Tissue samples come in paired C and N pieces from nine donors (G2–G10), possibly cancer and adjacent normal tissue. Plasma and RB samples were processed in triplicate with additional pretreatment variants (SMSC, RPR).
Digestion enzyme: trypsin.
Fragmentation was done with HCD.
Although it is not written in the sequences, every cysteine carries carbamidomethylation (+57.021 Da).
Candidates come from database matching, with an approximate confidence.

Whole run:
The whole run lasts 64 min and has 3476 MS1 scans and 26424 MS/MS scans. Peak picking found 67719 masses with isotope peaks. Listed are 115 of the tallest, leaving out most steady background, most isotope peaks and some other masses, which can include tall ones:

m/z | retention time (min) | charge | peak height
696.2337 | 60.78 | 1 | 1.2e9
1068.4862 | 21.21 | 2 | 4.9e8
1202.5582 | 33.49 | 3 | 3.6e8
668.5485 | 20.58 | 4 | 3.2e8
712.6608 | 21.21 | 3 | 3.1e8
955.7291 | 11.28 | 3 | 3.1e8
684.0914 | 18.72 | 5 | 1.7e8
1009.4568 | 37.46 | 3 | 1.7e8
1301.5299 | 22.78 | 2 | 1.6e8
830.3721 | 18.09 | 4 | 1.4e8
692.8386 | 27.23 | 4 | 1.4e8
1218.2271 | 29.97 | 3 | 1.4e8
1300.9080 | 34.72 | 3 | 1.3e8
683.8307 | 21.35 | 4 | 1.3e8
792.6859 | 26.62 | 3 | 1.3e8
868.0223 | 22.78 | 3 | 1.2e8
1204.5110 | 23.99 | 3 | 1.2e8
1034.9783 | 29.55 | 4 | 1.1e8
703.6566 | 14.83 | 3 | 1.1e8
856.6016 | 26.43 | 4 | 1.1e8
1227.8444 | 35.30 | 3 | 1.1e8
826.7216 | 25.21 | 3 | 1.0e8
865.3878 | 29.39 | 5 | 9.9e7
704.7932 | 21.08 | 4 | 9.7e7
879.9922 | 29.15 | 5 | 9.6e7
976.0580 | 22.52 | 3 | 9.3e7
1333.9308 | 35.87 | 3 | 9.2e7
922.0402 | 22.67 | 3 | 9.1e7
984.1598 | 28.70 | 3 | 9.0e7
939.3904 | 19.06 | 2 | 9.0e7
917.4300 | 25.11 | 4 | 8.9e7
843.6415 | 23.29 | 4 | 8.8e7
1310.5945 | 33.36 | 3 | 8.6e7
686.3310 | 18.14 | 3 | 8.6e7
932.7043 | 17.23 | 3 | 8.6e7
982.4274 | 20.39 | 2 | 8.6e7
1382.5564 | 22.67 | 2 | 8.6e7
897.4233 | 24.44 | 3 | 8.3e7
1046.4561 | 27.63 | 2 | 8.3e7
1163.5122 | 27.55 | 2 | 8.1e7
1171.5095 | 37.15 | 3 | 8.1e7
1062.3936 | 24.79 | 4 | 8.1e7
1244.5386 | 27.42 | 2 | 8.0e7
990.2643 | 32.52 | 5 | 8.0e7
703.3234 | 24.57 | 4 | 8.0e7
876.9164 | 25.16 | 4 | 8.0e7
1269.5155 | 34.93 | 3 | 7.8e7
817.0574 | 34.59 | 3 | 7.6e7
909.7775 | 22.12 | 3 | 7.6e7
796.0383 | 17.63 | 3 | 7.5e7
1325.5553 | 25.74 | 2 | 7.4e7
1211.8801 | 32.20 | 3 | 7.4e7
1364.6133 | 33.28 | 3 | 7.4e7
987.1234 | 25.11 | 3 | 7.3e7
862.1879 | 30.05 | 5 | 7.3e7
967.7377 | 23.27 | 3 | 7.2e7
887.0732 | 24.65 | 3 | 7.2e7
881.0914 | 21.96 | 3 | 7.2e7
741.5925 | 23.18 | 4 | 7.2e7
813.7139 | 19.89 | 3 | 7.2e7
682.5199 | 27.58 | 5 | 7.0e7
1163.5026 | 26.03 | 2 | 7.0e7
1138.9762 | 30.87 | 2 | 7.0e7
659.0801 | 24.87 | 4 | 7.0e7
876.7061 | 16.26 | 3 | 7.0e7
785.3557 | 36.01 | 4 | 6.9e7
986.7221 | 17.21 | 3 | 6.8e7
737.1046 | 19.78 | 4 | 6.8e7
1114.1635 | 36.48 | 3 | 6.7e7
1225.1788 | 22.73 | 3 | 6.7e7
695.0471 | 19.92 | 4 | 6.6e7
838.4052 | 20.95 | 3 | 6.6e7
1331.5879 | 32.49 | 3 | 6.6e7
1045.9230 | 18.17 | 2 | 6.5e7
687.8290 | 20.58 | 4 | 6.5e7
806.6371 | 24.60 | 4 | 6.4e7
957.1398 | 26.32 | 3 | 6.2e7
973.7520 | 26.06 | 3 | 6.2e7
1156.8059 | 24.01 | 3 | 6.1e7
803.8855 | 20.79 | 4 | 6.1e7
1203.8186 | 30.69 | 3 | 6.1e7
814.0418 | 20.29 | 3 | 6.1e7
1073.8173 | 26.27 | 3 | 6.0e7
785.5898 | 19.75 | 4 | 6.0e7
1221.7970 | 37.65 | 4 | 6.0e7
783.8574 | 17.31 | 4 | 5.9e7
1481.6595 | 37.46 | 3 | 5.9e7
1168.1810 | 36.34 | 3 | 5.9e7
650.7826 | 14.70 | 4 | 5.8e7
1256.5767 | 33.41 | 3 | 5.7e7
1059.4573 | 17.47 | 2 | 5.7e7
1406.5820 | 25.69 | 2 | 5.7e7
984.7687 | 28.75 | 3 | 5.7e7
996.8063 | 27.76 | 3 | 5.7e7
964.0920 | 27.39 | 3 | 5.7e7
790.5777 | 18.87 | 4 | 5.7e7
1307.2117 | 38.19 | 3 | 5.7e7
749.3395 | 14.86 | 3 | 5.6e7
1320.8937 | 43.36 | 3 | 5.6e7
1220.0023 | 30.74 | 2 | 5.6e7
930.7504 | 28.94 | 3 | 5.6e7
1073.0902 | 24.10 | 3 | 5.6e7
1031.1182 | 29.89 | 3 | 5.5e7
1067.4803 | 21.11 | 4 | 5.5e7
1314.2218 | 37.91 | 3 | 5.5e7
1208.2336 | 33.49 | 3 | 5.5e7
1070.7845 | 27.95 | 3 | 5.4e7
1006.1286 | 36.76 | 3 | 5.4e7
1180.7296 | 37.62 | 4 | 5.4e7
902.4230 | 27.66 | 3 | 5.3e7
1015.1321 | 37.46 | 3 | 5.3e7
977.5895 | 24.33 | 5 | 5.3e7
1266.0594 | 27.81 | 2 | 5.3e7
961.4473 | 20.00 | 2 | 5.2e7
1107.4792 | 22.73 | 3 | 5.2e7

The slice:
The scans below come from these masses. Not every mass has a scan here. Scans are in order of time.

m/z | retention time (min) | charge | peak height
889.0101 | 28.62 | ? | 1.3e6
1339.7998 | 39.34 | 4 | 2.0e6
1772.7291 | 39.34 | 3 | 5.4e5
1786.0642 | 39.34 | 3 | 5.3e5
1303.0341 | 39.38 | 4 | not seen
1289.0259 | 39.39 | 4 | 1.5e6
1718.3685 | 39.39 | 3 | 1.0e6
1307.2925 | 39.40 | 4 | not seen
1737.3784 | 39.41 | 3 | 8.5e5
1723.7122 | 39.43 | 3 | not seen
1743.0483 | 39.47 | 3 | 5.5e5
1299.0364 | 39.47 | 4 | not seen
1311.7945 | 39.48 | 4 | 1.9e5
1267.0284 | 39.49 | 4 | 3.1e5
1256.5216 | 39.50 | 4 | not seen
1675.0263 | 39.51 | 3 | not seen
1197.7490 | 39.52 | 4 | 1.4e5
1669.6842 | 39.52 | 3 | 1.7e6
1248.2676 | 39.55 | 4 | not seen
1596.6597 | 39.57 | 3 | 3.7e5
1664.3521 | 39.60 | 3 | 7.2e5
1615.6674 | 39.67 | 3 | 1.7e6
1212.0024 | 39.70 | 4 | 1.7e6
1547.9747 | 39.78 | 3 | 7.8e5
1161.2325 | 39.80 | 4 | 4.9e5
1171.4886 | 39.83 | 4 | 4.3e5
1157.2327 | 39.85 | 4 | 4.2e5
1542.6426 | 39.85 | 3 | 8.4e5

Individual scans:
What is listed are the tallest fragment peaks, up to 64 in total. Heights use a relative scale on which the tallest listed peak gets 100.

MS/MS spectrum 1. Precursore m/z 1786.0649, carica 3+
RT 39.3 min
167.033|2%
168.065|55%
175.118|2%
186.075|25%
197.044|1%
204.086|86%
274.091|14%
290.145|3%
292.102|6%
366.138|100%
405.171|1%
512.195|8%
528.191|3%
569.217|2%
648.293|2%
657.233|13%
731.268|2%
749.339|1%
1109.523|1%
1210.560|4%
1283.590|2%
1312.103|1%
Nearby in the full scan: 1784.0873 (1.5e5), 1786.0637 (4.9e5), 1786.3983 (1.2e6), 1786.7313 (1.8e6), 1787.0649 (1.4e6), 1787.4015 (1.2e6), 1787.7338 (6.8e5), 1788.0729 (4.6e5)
Top hit: SLGSGGSVSQLFSNFTGSVDDR with an N-glycan of about 3139 Da, composition not settled
Est. probability: 0.90
Runners-up: none in contention
Peaks accounted for:
366.138,HexHexNAc
204.086,HexNAc
168.065,HexNAc-2H2O
186.075,HexNAc-H2O
274.091,NeuAc-H2O
657.233,HexHexNAcNeuAc
512.195,HexHexNAcFuc
292.102,NeuAc
1210.560,Y1 2+
528.191,Hex2HexNAc
290.145,y2
1283.590,Y1+Fuc 2+
175.118,y1
648.293,y6
749.339,y7
1312.103,Y2 2+
405.171,y3

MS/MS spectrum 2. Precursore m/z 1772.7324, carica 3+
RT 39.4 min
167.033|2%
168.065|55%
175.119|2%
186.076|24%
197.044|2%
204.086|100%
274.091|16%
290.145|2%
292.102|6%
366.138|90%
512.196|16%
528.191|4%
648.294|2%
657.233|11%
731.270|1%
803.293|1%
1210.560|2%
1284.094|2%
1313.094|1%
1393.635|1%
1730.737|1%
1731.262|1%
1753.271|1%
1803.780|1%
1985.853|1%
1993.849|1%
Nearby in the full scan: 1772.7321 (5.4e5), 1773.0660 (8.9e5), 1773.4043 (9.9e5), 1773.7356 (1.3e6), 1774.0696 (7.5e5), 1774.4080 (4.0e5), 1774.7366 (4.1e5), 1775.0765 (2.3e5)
Top hit: not identified

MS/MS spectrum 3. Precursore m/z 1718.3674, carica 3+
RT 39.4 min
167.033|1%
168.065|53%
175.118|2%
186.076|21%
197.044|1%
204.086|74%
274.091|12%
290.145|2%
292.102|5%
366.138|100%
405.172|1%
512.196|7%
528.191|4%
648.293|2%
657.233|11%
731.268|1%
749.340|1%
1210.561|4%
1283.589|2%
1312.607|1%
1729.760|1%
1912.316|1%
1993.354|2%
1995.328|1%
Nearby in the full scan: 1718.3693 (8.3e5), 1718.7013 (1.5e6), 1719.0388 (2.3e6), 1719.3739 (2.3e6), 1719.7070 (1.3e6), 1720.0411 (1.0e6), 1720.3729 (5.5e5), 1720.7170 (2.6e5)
Top hit: SLGSGGSVSQLFSNFTGSVDDR with an N-glycan of about 2936 Da, composition not settled
Est. probability: 0.90
Runners-up: none in contention
Peaks accounted for:
366.138,HexHexNAc
204.086,HexNAc
168.065,HexNAc-2H2O
186.076,HexNAc-H2O
274.091,NeuAc-H2O
657.233,HexHexNAcNeuAc
512.196,HexHexNAcFuc
292.102,NeuAc
1210.561,Y1 2+
528.191,Hex2HexNAc
290.145,y2
1283.589,Y1+Fuc 2+
175.118,y1
648.293,y6
405.172,y3
749.340,y7

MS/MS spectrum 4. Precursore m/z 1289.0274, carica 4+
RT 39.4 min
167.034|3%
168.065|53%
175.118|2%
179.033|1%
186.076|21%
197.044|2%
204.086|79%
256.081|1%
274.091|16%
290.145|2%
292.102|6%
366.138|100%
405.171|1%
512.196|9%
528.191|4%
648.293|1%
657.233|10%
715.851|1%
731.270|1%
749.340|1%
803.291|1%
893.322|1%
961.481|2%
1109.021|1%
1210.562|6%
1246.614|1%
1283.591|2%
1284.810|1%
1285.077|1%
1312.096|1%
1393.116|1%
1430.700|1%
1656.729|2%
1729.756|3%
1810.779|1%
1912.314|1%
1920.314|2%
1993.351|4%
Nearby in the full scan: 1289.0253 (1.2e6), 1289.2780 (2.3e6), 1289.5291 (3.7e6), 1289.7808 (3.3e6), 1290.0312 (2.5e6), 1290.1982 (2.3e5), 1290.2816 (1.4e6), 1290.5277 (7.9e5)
Top hit: SLGSGGSVSQLFSNFTGSVDDR, glycosylated (about 2936 Da of glycan, composition uncertain)
Est. probability: 0.90
Runners-up: none in contention
Peaks accounted for:
366.138,HexHexNAc
204.086,HexNAc
168.065,HexNAc-2H2O
186.076,HexNAc-H2O
274.091,NeuAc-H2O
657.233,HexHexNAcNeuAc
512.196,HexHexNAcFuc
292.102,NeuAc
1210.562,Y1 2+
528.191,Hex2HexNAc
1283.591,Y1+Fuc 2+
290.145,y2
175.118,y1
648.293,y6
1109.021,Y0 2+
405.171,y3
749.340,y7
1312.096,Y2 2+
1393.116,Y3 2+

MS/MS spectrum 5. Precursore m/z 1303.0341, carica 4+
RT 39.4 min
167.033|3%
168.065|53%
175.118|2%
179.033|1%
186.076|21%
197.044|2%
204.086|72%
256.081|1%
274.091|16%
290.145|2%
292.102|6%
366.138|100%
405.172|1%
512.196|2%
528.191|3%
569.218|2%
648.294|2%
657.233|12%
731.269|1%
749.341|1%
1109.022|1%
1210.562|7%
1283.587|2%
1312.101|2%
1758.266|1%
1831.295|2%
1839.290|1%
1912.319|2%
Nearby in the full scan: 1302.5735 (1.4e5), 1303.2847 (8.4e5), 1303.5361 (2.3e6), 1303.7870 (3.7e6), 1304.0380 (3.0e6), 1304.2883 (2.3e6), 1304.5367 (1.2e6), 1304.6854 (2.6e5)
Top hit: SLGSGGSVSQLFSNFTGSVDDR plus an N-glycan near 2991 Da; its composition is open, taking the precursor as the M+1 isotope peak
Est. probability: 0.90
Runners-up: none in contention
Peaks accounted for:
366.138,HexHexNAc
204.086,HexNAc
168.065,HexNAc-2H2O
186.076,HexNAc-H2O
274.091,NeuAc-H2O
657.233,HexHexNAcNeuAc
1210.562,Y1 2+
292.102,NeuAc
528.191,Hex2HexNAc
1283.587,Y1+Fuc 2+
290.145,y2
1312.101,Y2 2+
512.196,HexHexNAcFuc
648.294,y6
175.118,y1
749.341,y7
1109.022,Y0 2+
405.172,y3

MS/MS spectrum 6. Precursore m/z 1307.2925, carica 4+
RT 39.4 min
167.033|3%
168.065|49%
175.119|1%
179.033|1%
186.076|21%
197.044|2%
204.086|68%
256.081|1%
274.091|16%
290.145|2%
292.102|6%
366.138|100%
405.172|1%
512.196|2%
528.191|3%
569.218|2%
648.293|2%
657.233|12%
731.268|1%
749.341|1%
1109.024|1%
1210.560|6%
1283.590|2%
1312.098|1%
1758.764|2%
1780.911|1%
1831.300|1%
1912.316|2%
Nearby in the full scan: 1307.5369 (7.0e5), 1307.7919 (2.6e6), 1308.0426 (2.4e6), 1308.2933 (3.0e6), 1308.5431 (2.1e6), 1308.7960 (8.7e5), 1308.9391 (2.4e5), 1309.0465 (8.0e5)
Top hit: SLGSGGSVSQLFSNFTGSVDDR with an N-glycan of about 3009 Da, composition not settled
Est. probability: 0.90
Runners-up: none in contention
Peaks accounted for:
366.138,HexHexNAc
204.086,HexNAc
168.065,HexNAc-2H2O
186.076,HexNAc-H2O
274.091,NeuAc-H2O
657.233,HexHexNAcNeuAc
292.102,NeuAc
1210.560,Y1 2+
528.191,Hex2HexNAc
290.145,y2
648.293,y6
1312.098,Y2 2+
1109.024,Y0 2+
175.119,y1
749.341,y7
405.172,y3

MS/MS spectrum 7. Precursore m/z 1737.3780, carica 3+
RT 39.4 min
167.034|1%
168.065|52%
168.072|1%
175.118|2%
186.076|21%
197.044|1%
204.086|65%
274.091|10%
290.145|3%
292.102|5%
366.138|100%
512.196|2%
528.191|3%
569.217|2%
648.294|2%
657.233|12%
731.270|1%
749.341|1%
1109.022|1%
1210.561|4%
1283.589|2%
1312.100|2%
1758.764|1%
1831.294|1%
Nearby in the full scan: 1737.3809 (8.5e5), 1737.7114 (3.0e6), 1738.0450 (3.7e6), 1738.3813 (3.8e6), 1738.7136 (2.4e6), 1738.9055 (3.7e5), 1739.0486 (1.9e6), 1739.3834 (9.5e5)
Top hit: none found

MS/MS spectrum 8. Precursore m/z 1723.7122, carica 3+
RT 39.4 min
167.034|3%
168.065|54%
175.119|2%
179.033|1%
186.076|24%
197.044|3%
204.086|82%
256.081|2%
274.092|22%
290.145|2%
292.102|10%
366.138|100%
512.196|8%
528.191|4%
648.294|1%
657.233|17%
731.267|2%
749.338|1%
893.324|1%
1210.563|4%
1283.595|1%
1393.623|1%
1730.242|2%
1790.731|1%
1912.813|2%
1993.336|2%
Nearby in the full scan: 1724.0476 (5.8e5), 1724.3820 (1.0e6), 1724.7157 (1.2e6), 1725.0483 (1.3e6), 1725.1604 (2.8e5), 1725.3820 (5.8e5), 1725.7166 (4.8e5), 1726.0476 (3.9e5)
Top hit: no confident match

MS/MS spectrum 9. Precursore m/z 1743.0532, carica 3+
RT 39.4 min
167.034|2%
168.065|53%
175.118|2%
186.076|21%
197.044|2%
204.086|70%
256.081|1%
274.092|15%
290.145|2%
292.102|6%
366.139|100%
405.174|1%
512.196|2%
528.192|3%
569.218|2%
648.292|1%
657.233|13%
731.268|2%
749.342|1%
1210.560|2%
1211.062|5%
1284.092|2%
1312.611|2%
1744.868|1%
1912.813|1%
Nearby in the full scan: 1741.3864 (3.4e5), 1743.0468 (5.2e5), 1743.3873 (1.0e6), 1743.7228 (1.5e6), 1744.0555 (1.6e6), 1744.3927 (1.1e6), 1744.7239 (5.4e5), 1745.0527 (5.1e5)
Top hit: no peptide assigned

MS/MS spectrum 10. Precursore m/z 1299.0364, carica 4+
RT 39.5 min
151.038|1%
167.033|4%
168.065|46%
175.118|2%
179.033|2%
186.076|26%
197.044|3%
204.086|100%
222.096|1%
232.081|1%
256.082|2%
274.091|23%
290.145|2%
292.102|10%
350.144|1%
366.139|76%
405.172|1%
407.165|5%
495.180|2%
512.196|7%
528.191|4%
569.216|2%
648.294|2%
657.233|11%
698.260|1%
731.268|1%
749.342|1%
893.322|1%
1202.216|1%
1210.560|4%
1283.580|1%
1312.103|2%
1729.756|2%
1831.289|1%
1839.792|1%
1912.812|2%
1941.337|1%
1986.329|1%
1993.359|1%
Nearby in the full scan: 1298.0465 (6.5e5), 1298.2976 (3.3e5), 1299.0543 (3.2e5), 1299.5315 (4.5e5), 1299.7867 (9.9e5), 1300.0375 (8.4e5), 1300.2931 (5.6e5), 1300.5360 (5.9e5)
Top hit: SLGSGGSVSQLFSNFTGSVDDR with an N-glycan of about 2976 Da, composition not settled
Est. probability: 0.90
Runners-up: none in contention
Peaks accounted for:
204.086,HexNAc
366.139,HexHexNAc
168.065,HexNAc-2H2O
186.076,HexNAc-H2O
274.091,NeuAc-H2O
657.233,HexHexNAcNeuAc
292.102,NeuAc
1210.560,Y1 2+
528.191,Hex2HexNAc
290.145,y2
648.294,y6
1312.103,Y2 2+
175.118,y1
749.342,y7
405.172,y3

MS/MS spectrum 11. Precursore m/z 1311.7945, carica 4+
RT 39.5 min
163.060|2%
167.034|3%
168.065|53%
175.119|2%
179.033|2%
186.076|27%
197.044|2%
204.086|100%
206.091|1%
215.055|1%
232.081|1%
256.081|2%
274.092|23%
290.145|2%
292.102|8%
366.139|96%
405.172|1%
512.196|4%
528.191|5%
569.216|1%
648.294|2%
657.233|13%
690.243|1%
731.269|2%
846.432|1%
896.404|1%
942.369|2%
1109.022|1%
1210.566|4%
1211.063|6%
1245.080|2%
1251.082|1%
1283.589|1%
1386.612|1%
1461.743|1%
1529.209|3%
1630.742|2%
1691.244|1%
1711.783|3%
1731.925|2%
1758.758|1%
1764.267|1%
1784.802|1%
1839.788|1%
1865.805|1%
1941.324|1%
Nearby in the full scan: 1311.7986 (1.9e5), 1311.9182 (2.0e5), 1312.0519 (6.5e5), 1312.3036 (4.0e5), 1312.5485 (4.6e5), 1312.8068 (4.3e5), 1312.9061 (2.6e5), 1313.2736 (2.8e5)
Top hit: SLGSGGSVSQLFSNFTGSVDDR plus an N-glycan near 3026 Da; its composition is open, taking the precursor as the M+1 isotope peak
Est. probability: 0.90
Runners-up: none in contention
Peaks accounted for:
204.086,HexNAc
366.139,HexHexNAc
168.065,HexNAc-2H2O
186.076,HexNAc-H2O
1211.063,Y1 2+ isotope
528.191,Hex2HexNAc
512.196,HexHexNAcFuc
1210.566,Y1 2+
175.119,y1
648.294,y6
290.145,y2
1283.589,Y1+Fuc 2+
1109.022,Y0 2+
405.172,y3
896.404,y8

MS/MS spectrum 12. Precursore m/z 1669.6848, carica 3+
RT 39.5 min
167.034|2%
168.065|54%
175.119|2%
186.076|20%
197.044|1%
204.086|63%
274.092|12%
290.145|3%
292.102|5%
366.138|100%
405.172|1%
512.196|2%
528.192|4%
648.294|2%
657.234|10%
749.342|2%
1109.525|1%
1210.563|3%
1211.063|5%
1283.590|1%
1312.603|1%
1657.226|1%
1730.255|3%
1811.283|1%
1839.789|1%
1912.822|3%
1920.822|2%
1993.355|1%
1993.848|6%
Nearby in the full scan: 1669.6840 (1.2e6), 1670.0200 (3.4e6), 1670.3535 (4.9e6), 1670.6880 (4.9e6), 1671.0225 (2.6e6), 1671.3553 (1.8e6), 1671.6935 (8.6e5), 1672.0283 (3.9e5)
Top hit: SLGSGGSVSQLFSN[+2789.9993]FTGSVDDR
Est. probability: 0.90
Runners-up: none in contention
Peaks accounted for:
366.138,HexHexNAc
204.086,HexNAc
168.065,HexNAc-2H2O
186.076,HexNAc-H2O
274.092,NeuAc-H2O
657.234,HexHexNAcNeuAc
1211.063,Y1 2+ isotope
292.102,NeuAc
528.192,Hex2HexNAc
1210.563,Y1 2+
290.145,y2
175.119,y1
648.294,y6
512.196,HexHexNAcFuc
749.342,y7
1283.590,Y1+Fuc 2+
405.172,y3

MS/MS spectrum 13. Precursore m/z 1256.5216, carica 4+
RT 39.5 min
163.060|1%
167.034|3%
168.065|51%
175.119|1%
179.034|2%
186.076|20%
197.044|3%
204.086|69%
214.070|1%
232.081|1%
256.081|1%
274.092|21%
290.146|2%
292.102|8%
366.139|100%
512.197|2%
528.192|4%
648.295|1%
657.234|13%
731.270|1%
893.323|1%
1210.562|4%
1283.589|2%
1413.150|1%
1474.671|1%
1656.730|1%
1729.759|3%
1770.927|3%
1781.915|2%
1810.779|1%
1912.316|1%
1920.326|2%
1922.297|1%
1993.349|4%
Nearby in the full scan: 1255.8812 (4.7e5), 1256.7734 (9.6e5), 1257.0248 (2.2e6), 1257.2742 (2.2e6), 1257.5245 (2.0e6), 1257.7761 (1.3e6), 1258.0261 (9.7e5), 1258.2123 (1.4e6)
Top hit: unknown

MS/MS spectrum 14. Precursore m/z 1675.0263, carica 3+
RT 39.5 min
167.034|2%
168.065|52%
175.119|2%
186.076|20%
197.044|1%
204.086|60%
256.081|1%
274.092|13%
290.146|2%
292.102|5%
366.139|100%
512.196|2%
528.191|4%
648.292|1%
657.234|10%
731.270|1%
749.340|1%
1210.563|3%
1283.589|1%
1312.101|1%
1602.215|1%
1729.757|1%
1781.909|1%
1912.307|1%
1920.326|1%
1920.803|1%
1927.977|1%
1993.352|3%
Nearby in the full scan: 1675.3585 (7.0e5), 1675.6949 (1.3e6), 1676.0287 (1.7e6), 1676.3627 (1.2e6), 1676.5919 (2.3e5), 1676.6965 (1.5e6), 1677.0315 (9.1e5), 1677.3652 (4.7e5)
Top hit: unknown

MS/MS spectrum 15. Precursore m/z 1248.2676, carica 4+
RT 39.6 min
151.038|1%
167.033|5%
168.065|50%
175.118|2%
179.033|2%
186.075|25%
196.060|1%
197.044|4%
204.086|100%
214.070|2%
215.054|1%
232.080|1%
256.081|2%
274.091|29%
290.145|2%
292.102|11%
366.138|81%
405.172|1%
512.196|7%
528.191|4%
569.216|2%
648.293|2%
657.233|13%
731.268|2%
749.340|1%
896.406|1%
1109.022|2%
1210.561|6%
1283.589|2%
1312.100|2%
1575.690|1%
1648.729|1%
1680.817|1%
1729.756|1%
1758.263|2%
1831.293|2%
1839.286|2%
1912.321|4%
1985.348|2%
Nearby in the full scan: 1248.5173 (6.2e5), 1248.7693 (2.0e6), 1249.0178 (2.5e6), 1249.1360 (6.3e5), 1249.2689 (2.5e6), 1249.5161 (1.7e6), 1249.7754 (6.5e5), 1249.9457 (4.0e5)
Top hit: SLGSGGSVSQLFSNFTGSVDDR, glycosylated (about 2773 Da of glycan, composition uncertain)
Est. probability: 0.90
Runners-up: none in contention
Peaks accounted for:
204.086,HexNAc
366.138,HexHexNAc
168.065,HexNAc-2H2O
274.091,NeuAc-H2O
186.075,HexNAc-H2O
657.233,HexHexNAcNeuAc
292.102,NeuAc
1210.561,Y1 2+
528.191,Hex2HexNAc
290.145,y2
1312.100,Y2 2+
648.293,y6
175.118,y1
1109.022,Y0 2+
749.340,y7
405.172,y3
896.406,y8

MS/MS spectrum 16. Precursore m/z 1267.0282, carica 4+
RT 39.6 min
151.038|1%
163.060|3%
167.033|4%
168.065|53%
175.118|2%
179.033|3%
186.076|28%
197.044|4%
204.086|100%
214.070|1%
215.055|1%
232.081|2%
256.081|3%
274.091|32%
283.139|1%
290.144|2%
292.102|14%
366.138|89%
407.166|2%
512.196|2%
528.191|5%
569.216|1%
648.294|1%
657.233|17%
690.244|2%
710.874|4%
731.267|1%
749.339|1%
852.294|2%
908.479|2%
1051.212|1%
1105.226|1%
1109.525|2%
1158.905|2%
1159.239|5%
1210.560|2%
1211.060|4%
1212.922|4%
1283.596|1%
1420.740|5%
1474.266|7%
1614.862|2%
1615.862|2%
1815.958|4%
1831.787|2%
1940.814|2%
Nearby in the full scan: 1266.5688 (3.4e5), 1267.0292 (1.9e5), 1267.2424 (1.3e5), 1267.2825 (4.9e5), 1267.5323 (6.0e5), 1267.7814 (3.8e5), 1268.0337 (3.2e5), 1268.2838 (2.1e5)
Top hit: none found

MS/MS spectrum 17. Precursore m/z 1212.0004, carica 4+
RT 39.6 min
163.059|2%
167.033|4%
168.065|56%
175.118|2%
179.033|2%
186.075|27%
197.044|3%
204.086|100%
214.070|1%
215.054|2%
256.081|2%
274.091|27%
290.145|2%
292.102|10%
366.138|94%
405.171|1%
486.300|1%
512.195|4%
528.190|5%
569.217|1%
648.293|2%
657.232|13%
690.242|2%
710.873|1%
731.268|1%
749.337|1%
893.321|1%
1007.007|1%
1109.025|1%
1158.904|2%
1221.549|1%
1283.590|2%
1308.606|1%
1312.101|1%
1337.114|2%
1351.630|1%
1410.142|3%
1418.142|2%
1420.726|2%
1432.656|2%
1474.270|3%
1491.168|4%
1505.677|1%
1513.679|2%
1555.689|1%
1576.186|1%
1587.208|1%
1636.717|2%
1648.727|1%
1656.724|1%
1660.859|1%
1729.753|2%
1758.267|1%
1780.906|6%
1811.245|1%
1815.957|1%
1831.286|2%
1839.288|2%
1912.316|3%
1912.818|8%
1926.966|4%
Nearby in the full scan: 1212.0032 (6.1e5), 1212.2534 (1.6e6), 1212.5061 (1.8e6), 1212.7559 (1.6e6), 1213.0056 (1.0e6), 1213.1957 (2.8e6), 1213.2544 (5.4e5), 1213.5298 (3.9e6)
Top hit: SLGSGGSVSQLFSN[+2627.9465]FTGSVDDR
Est. probability: 0.90
Runners-up: none in contention
Peaks accounted for:
204.086,HexNAc
366.138,HexHexNAc
168.065,HexNAc-2H2O
274.091,NeuAc-H2O
186.075,HexNAc-H2O
657.232,HexHexNAcNeuAc
292.102,NeuAc
528.190,Hex2HexNAc
512.195,HexHexNAcFuc
290.145,y2
175.118,y1
1283.590,Y1+Fuc 2+
648.293,y6
1109.025,Y0 2+
1555.689,y14-NH3
1312.101,Y2 2+
749.337,y7
405.171,y3

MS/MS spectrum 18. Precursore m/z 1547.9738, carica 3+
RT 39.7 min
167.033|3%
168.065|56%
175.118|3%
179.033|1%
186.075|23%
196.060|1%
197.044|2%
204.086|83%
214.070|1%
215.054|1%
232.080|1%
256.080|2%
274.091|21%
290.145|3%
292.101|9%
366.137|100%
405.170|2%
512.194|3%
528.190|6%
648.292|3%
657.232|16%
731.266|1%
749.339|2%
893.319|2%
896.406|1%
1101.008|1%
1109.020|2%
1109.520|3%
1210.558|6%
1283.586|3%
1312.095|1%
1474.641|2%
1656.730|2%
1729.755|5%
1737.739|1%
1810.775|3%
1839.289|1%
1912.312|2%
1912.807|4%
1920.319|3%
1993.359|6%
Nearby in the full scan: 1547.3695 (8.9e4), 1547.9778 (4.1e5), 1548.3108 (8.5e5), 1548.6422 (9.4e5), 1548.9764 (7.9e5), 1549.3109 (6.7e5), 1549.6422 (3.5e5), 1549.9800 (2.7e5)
Top hit: SLGSGGSVSQLFSN[+2424.8671]FTGSVDDR
Est. probability: 0.90
Runners-up: none in contention
Peaks accounted for:
366.137,HexHexNAc
204.086,HexNAc
168.065,HexNAc-2H2O
186.075,HexNAc-H2O
274.091,NeuAc-H2O
657.232,HexHexNAcNeuAc
292.101,NeuAc
1210.558,Y1 2+
528.190,Hex2HexNAc
290.145,y2
175.118,y1
1109.520,Y0 2+ isotope
1283.586,Y1+Fuc 2+
512.194,HexHexNAcFuc
648.292,y6
749.339,y7
1109.020,Y0 2+
405.170,y3
896.406,y8
1312.095,Y2 2+

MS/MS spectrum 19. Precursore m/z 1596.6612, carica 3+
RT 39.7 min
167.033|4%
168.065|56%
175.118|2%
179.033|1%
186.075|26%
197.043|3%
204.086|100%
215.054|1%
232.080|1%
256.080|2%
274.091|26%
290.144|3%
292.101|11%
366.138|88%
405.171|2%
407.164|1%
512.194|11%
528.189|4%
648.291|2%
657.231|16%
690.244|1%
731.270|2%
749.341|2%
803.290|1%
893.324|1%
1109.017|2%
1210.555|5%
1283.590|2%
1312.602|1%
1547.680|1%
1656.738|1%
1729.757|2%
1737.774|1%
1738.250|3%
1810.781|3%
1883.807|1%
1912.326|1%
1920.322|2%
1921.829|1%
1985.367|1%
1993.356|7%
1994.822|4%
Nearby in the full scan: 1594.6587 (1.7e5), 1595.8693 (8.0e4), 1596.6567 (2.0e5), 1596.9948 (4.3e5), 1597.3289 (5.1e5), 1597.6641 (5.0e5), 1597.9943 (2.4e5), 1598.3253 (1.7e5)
Top hit: SLGSGGSVSQLFSNFTGSVDDR with an N-glycan of about 2571 Da, composition not settled
Est. probability: 0.90
Runners-up: none in contention
Peaks accounted for:
204.086,HexNAc
366.138,HexHexNAc
168.065,HexNAc-2H2O
186.075,HexNAc-H2O
274.091,NeuAc-H2O
657.231,HexHexNAcNeuAc
512.194,HexHexNAcFuc
292.101,NeuAc
1210.555,Y1 2+
528.189,Hex2HexNAc
290.144,y2
1283.590,Y1+Fuc 2+
175.118,y1
1109.017,Y0 2+
648.291,y6
749.341,y7
405.171,y3

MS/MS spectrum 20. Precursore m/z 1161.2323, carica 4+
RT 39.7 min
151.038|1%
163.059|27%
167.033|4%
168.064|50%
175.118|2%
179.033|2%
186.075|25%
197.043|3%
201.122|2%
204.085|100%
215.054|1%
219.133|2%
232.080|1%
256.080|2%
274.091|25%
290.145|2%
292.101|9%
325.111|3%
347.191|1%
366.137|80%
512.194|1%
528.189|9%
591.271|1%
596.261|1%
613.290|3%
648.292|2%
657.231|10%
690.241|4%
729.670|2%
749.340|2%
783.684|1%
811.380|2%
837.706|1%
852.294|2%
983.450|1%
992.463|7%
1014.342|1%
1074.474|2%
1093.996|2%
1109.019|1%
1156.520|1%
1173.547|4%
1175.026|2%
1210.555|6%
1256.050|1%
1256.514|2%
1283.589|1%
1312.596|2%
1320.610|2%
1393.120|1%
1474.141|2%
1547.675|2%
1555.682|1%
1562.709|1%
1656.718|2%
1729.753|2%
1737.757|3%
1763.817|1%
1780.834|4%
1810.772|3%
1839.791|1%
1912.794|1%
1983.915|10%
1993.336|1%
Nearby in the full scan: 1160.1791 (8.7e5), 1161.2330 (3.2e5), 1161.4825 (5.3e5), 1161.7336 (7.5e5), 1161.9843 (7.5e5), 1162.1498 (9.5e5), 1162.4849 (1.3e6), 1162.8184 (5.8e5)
Top hit: SLGSGGSVSQLFSN[+2424.8671]FTGSVDDR
Est. probability: 0.90
Runners-up: none in contention
Peaks accounted for:
204.085,HexNAc
366.137,HexHexNAc
168.064,HexNAc-2H2O
274.091,NeuAc-H2O
186.075,HexNAc-H2O
657.231,HexHexNAcNeuAc
528.189,Hex2HexNAc
292.101,NeuAc
1210.555,Y1 2+
290.145,y2
648.292,y6
175.118,y1
1474.141,Y4 2+
749.340,y7
201.122,b2
1283.589,Y1+Fuc 2+
1109.019,Y0 2+
512.194,HexHexNAcFuc
1555.682,y14-NH3
1393.120,Y3 2+
591.271,y5

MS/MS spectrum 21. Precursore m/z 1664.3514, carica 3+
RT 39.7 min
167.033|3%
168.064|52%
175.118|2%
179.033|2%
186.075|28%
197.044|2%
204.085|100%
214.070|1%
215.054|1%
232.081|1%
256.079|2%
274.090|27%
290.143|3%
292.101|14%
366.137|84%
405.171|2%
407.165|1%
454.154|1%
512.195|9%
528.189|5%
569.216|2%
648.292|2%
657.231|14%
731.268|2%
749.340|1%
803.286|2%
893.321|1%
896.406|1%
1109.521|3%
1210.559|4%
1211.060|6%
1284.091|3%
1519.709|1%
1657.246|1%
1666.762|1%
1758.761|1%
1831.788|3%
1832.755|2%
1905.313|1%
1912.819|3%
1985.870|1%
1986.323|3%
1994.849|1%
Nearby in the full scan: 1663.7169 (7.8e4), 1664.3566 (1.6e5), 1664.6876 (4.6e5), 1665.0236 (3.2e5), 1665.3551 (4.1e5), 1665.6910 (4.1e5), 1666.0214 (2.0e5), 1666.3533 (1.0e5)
Top hit: no peptide assigned

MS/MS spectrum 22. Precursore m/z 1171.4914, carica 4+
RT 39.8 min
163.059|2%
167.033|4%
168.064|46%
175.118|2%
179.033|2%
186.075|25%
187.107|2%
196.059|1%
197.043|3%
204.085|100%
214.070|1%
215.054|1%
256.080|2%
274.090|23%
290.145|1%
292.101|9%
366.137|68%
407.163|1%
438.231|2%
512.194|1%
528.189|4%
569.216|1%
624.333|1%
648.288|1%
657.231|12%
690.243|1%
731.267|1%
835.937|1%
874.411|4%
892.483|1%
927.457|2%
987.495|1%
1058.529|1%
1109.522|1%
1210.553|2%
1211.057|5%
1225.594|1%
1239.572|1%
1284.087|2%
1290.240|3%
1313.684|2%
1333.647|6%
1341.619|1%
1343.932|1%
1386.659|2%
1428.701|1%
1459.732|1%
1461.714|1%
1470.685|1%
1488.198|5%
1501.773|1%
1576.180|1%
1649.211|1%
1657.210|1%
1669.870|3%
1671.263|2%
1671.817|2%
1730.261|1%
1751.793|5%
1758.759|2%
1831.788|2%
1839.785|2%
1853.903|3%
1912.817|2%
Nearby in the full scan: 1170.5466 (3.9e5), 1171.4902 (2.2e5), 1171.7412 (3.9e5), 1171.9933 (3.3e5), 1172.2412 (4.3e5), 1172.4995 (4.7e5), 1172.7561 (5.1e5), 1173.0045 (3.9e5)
Top hit: not identified

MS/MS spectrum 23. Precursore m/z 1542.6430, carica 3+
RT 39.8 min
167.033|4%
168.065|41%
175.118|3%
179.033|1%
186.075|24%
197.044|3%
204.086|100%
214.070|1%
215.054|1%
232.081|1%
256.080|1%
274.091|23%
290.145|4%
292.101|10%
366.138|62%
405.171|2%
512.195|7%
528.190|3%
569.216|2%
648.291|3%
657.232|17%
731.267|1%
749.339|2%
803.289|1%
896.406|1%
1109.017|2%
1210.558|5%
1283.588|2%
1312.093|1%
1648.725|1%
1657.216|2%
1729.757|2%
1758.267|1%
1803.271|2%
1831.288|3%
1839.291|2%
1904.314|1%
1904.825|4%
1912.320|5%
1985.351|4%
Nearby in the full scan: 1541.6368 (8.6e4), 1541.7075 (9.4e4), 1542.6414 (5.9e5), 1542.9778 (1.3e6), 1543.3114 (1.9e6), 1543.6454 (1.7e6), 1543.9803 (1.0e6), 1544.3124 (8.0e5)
Top hit: SLGSGGSVSQLFSNFTGSVDDR, glycosylated (about 2409 Da of glycan, composition uncertain)
Est. probability: 0.90
Runners-up: none in contention
Peaks accounted for:
204.086,HexNAc
366.138,HexHexNAc
168.065,HexNAc-2H2O
186.075,HexNAc-H2O
274.091,NeuAc-H2O
657.232,HexHexNAcNeuAc
292.101,NeuAc
512.195,HexHexNAcFuc
1210.558,Y1 2+
290.145,y2
528.190,Hex2HexNAc
175.118,y1
648.291,y6
749.339,y7
405.171,y3
1283.588,Y1+Fuc 2+
1109.017,Y0 2+
1312.093,Y2 2+
896.406,y8

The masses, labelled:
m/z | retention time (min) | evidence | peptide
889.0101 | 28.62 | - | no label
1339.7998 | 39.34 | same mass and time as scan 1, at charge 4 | SLGSGGSVSQLFSNFTGSVDDR with an N-glycan of about 3139 Da, composition not settled
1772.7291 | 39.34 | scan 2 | no label
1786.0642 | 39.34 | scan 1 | SLGSGGSVSQLFSNFTGSVDDR carrying about 3139 Da of N-glycan of unsettled composition
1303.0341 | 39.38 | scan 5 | SLGSGGSVSQLFSNFTGSVDDR carrying about 2991 Da of N-glycan of unsettled composition, taking the precursor as the M+1 isotope peak
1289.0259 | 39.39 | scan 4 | SLGSGGSVSQLFSNFTGSVDDR carrying about 2936 Da of N-glycan of unsettled composition
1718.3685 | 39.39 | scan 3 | SLGSGGSVSQLFSNFTGSVDDR carrying about 2936 Da of N-glycan of unsettled composition
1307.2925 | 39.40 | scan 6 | SLGSGGSVSQLFSNFTGSVDDR plus an N-glycan near 3009 Da; its composition is open
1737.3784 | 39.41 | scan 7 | no label
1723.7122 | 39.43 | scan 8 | no label
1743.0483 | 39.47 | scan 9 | no label
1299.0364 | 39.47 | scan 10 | SLGSGGSVSQLFSNFTGSVDDR with an N-glycan of about 2976 Da, composition not settled
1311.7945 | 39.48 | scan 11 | SLGSGGSVSQLFSNFTGSVDDR carrying about 3026 Da of N-glycan of unsettled composition, taking the precursor as the M+1 isotope peak
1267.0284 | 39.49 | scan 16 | no label
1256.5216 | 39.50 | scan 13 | no label
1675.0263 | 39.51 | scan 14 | no label
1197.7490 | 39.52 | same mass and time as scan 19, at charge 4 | SLGSGGSVSQLFSNFTGSVDDR, glycosylated (about 2571 Da of glycan, composition uncertain)
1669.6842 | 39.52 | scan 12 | SLGSGGSVSQLFSN[+2789.9993]FTGSVDDR
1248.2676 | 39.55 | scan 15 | SLGSGGSVSQLFSNFTGSVDDR, glycosylated (about 2773 Da of glycan, composition uncertain)
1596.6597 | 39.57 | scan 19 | SLGSGGSVSQLFSNFTGSVDDR with an N-glycan of about 2571 Da, composition not settled
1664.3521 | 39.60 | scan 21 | no label
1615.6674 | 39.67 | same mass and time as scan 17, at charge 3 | SLGSGGSVSQLFSN[+2627.9465]FTGSVDDR
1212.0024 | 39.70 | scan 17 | SLGSGGSVSQLFSN[+2627.9465]FTGSVDDR
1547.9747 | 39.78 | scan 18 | SLGSGGSVSQLFSN[+2424.8671]FTGSVDDR
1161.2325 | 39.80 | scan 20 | SLGSGGSVSQLFSN[+2424.8671]FTGSVDDR
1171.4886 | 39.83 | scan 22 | no label
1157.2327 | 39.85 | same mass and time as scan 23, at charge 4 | SLGSGGSVSQLFSNFTGSVDDR carrying about 2409 Da of N-glycan of unsettled composition
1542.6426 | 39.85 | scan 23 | SLGSGGSVSQLFSNFTGSVDDR carrying about 2409 Da of N-glycan of unsettled composition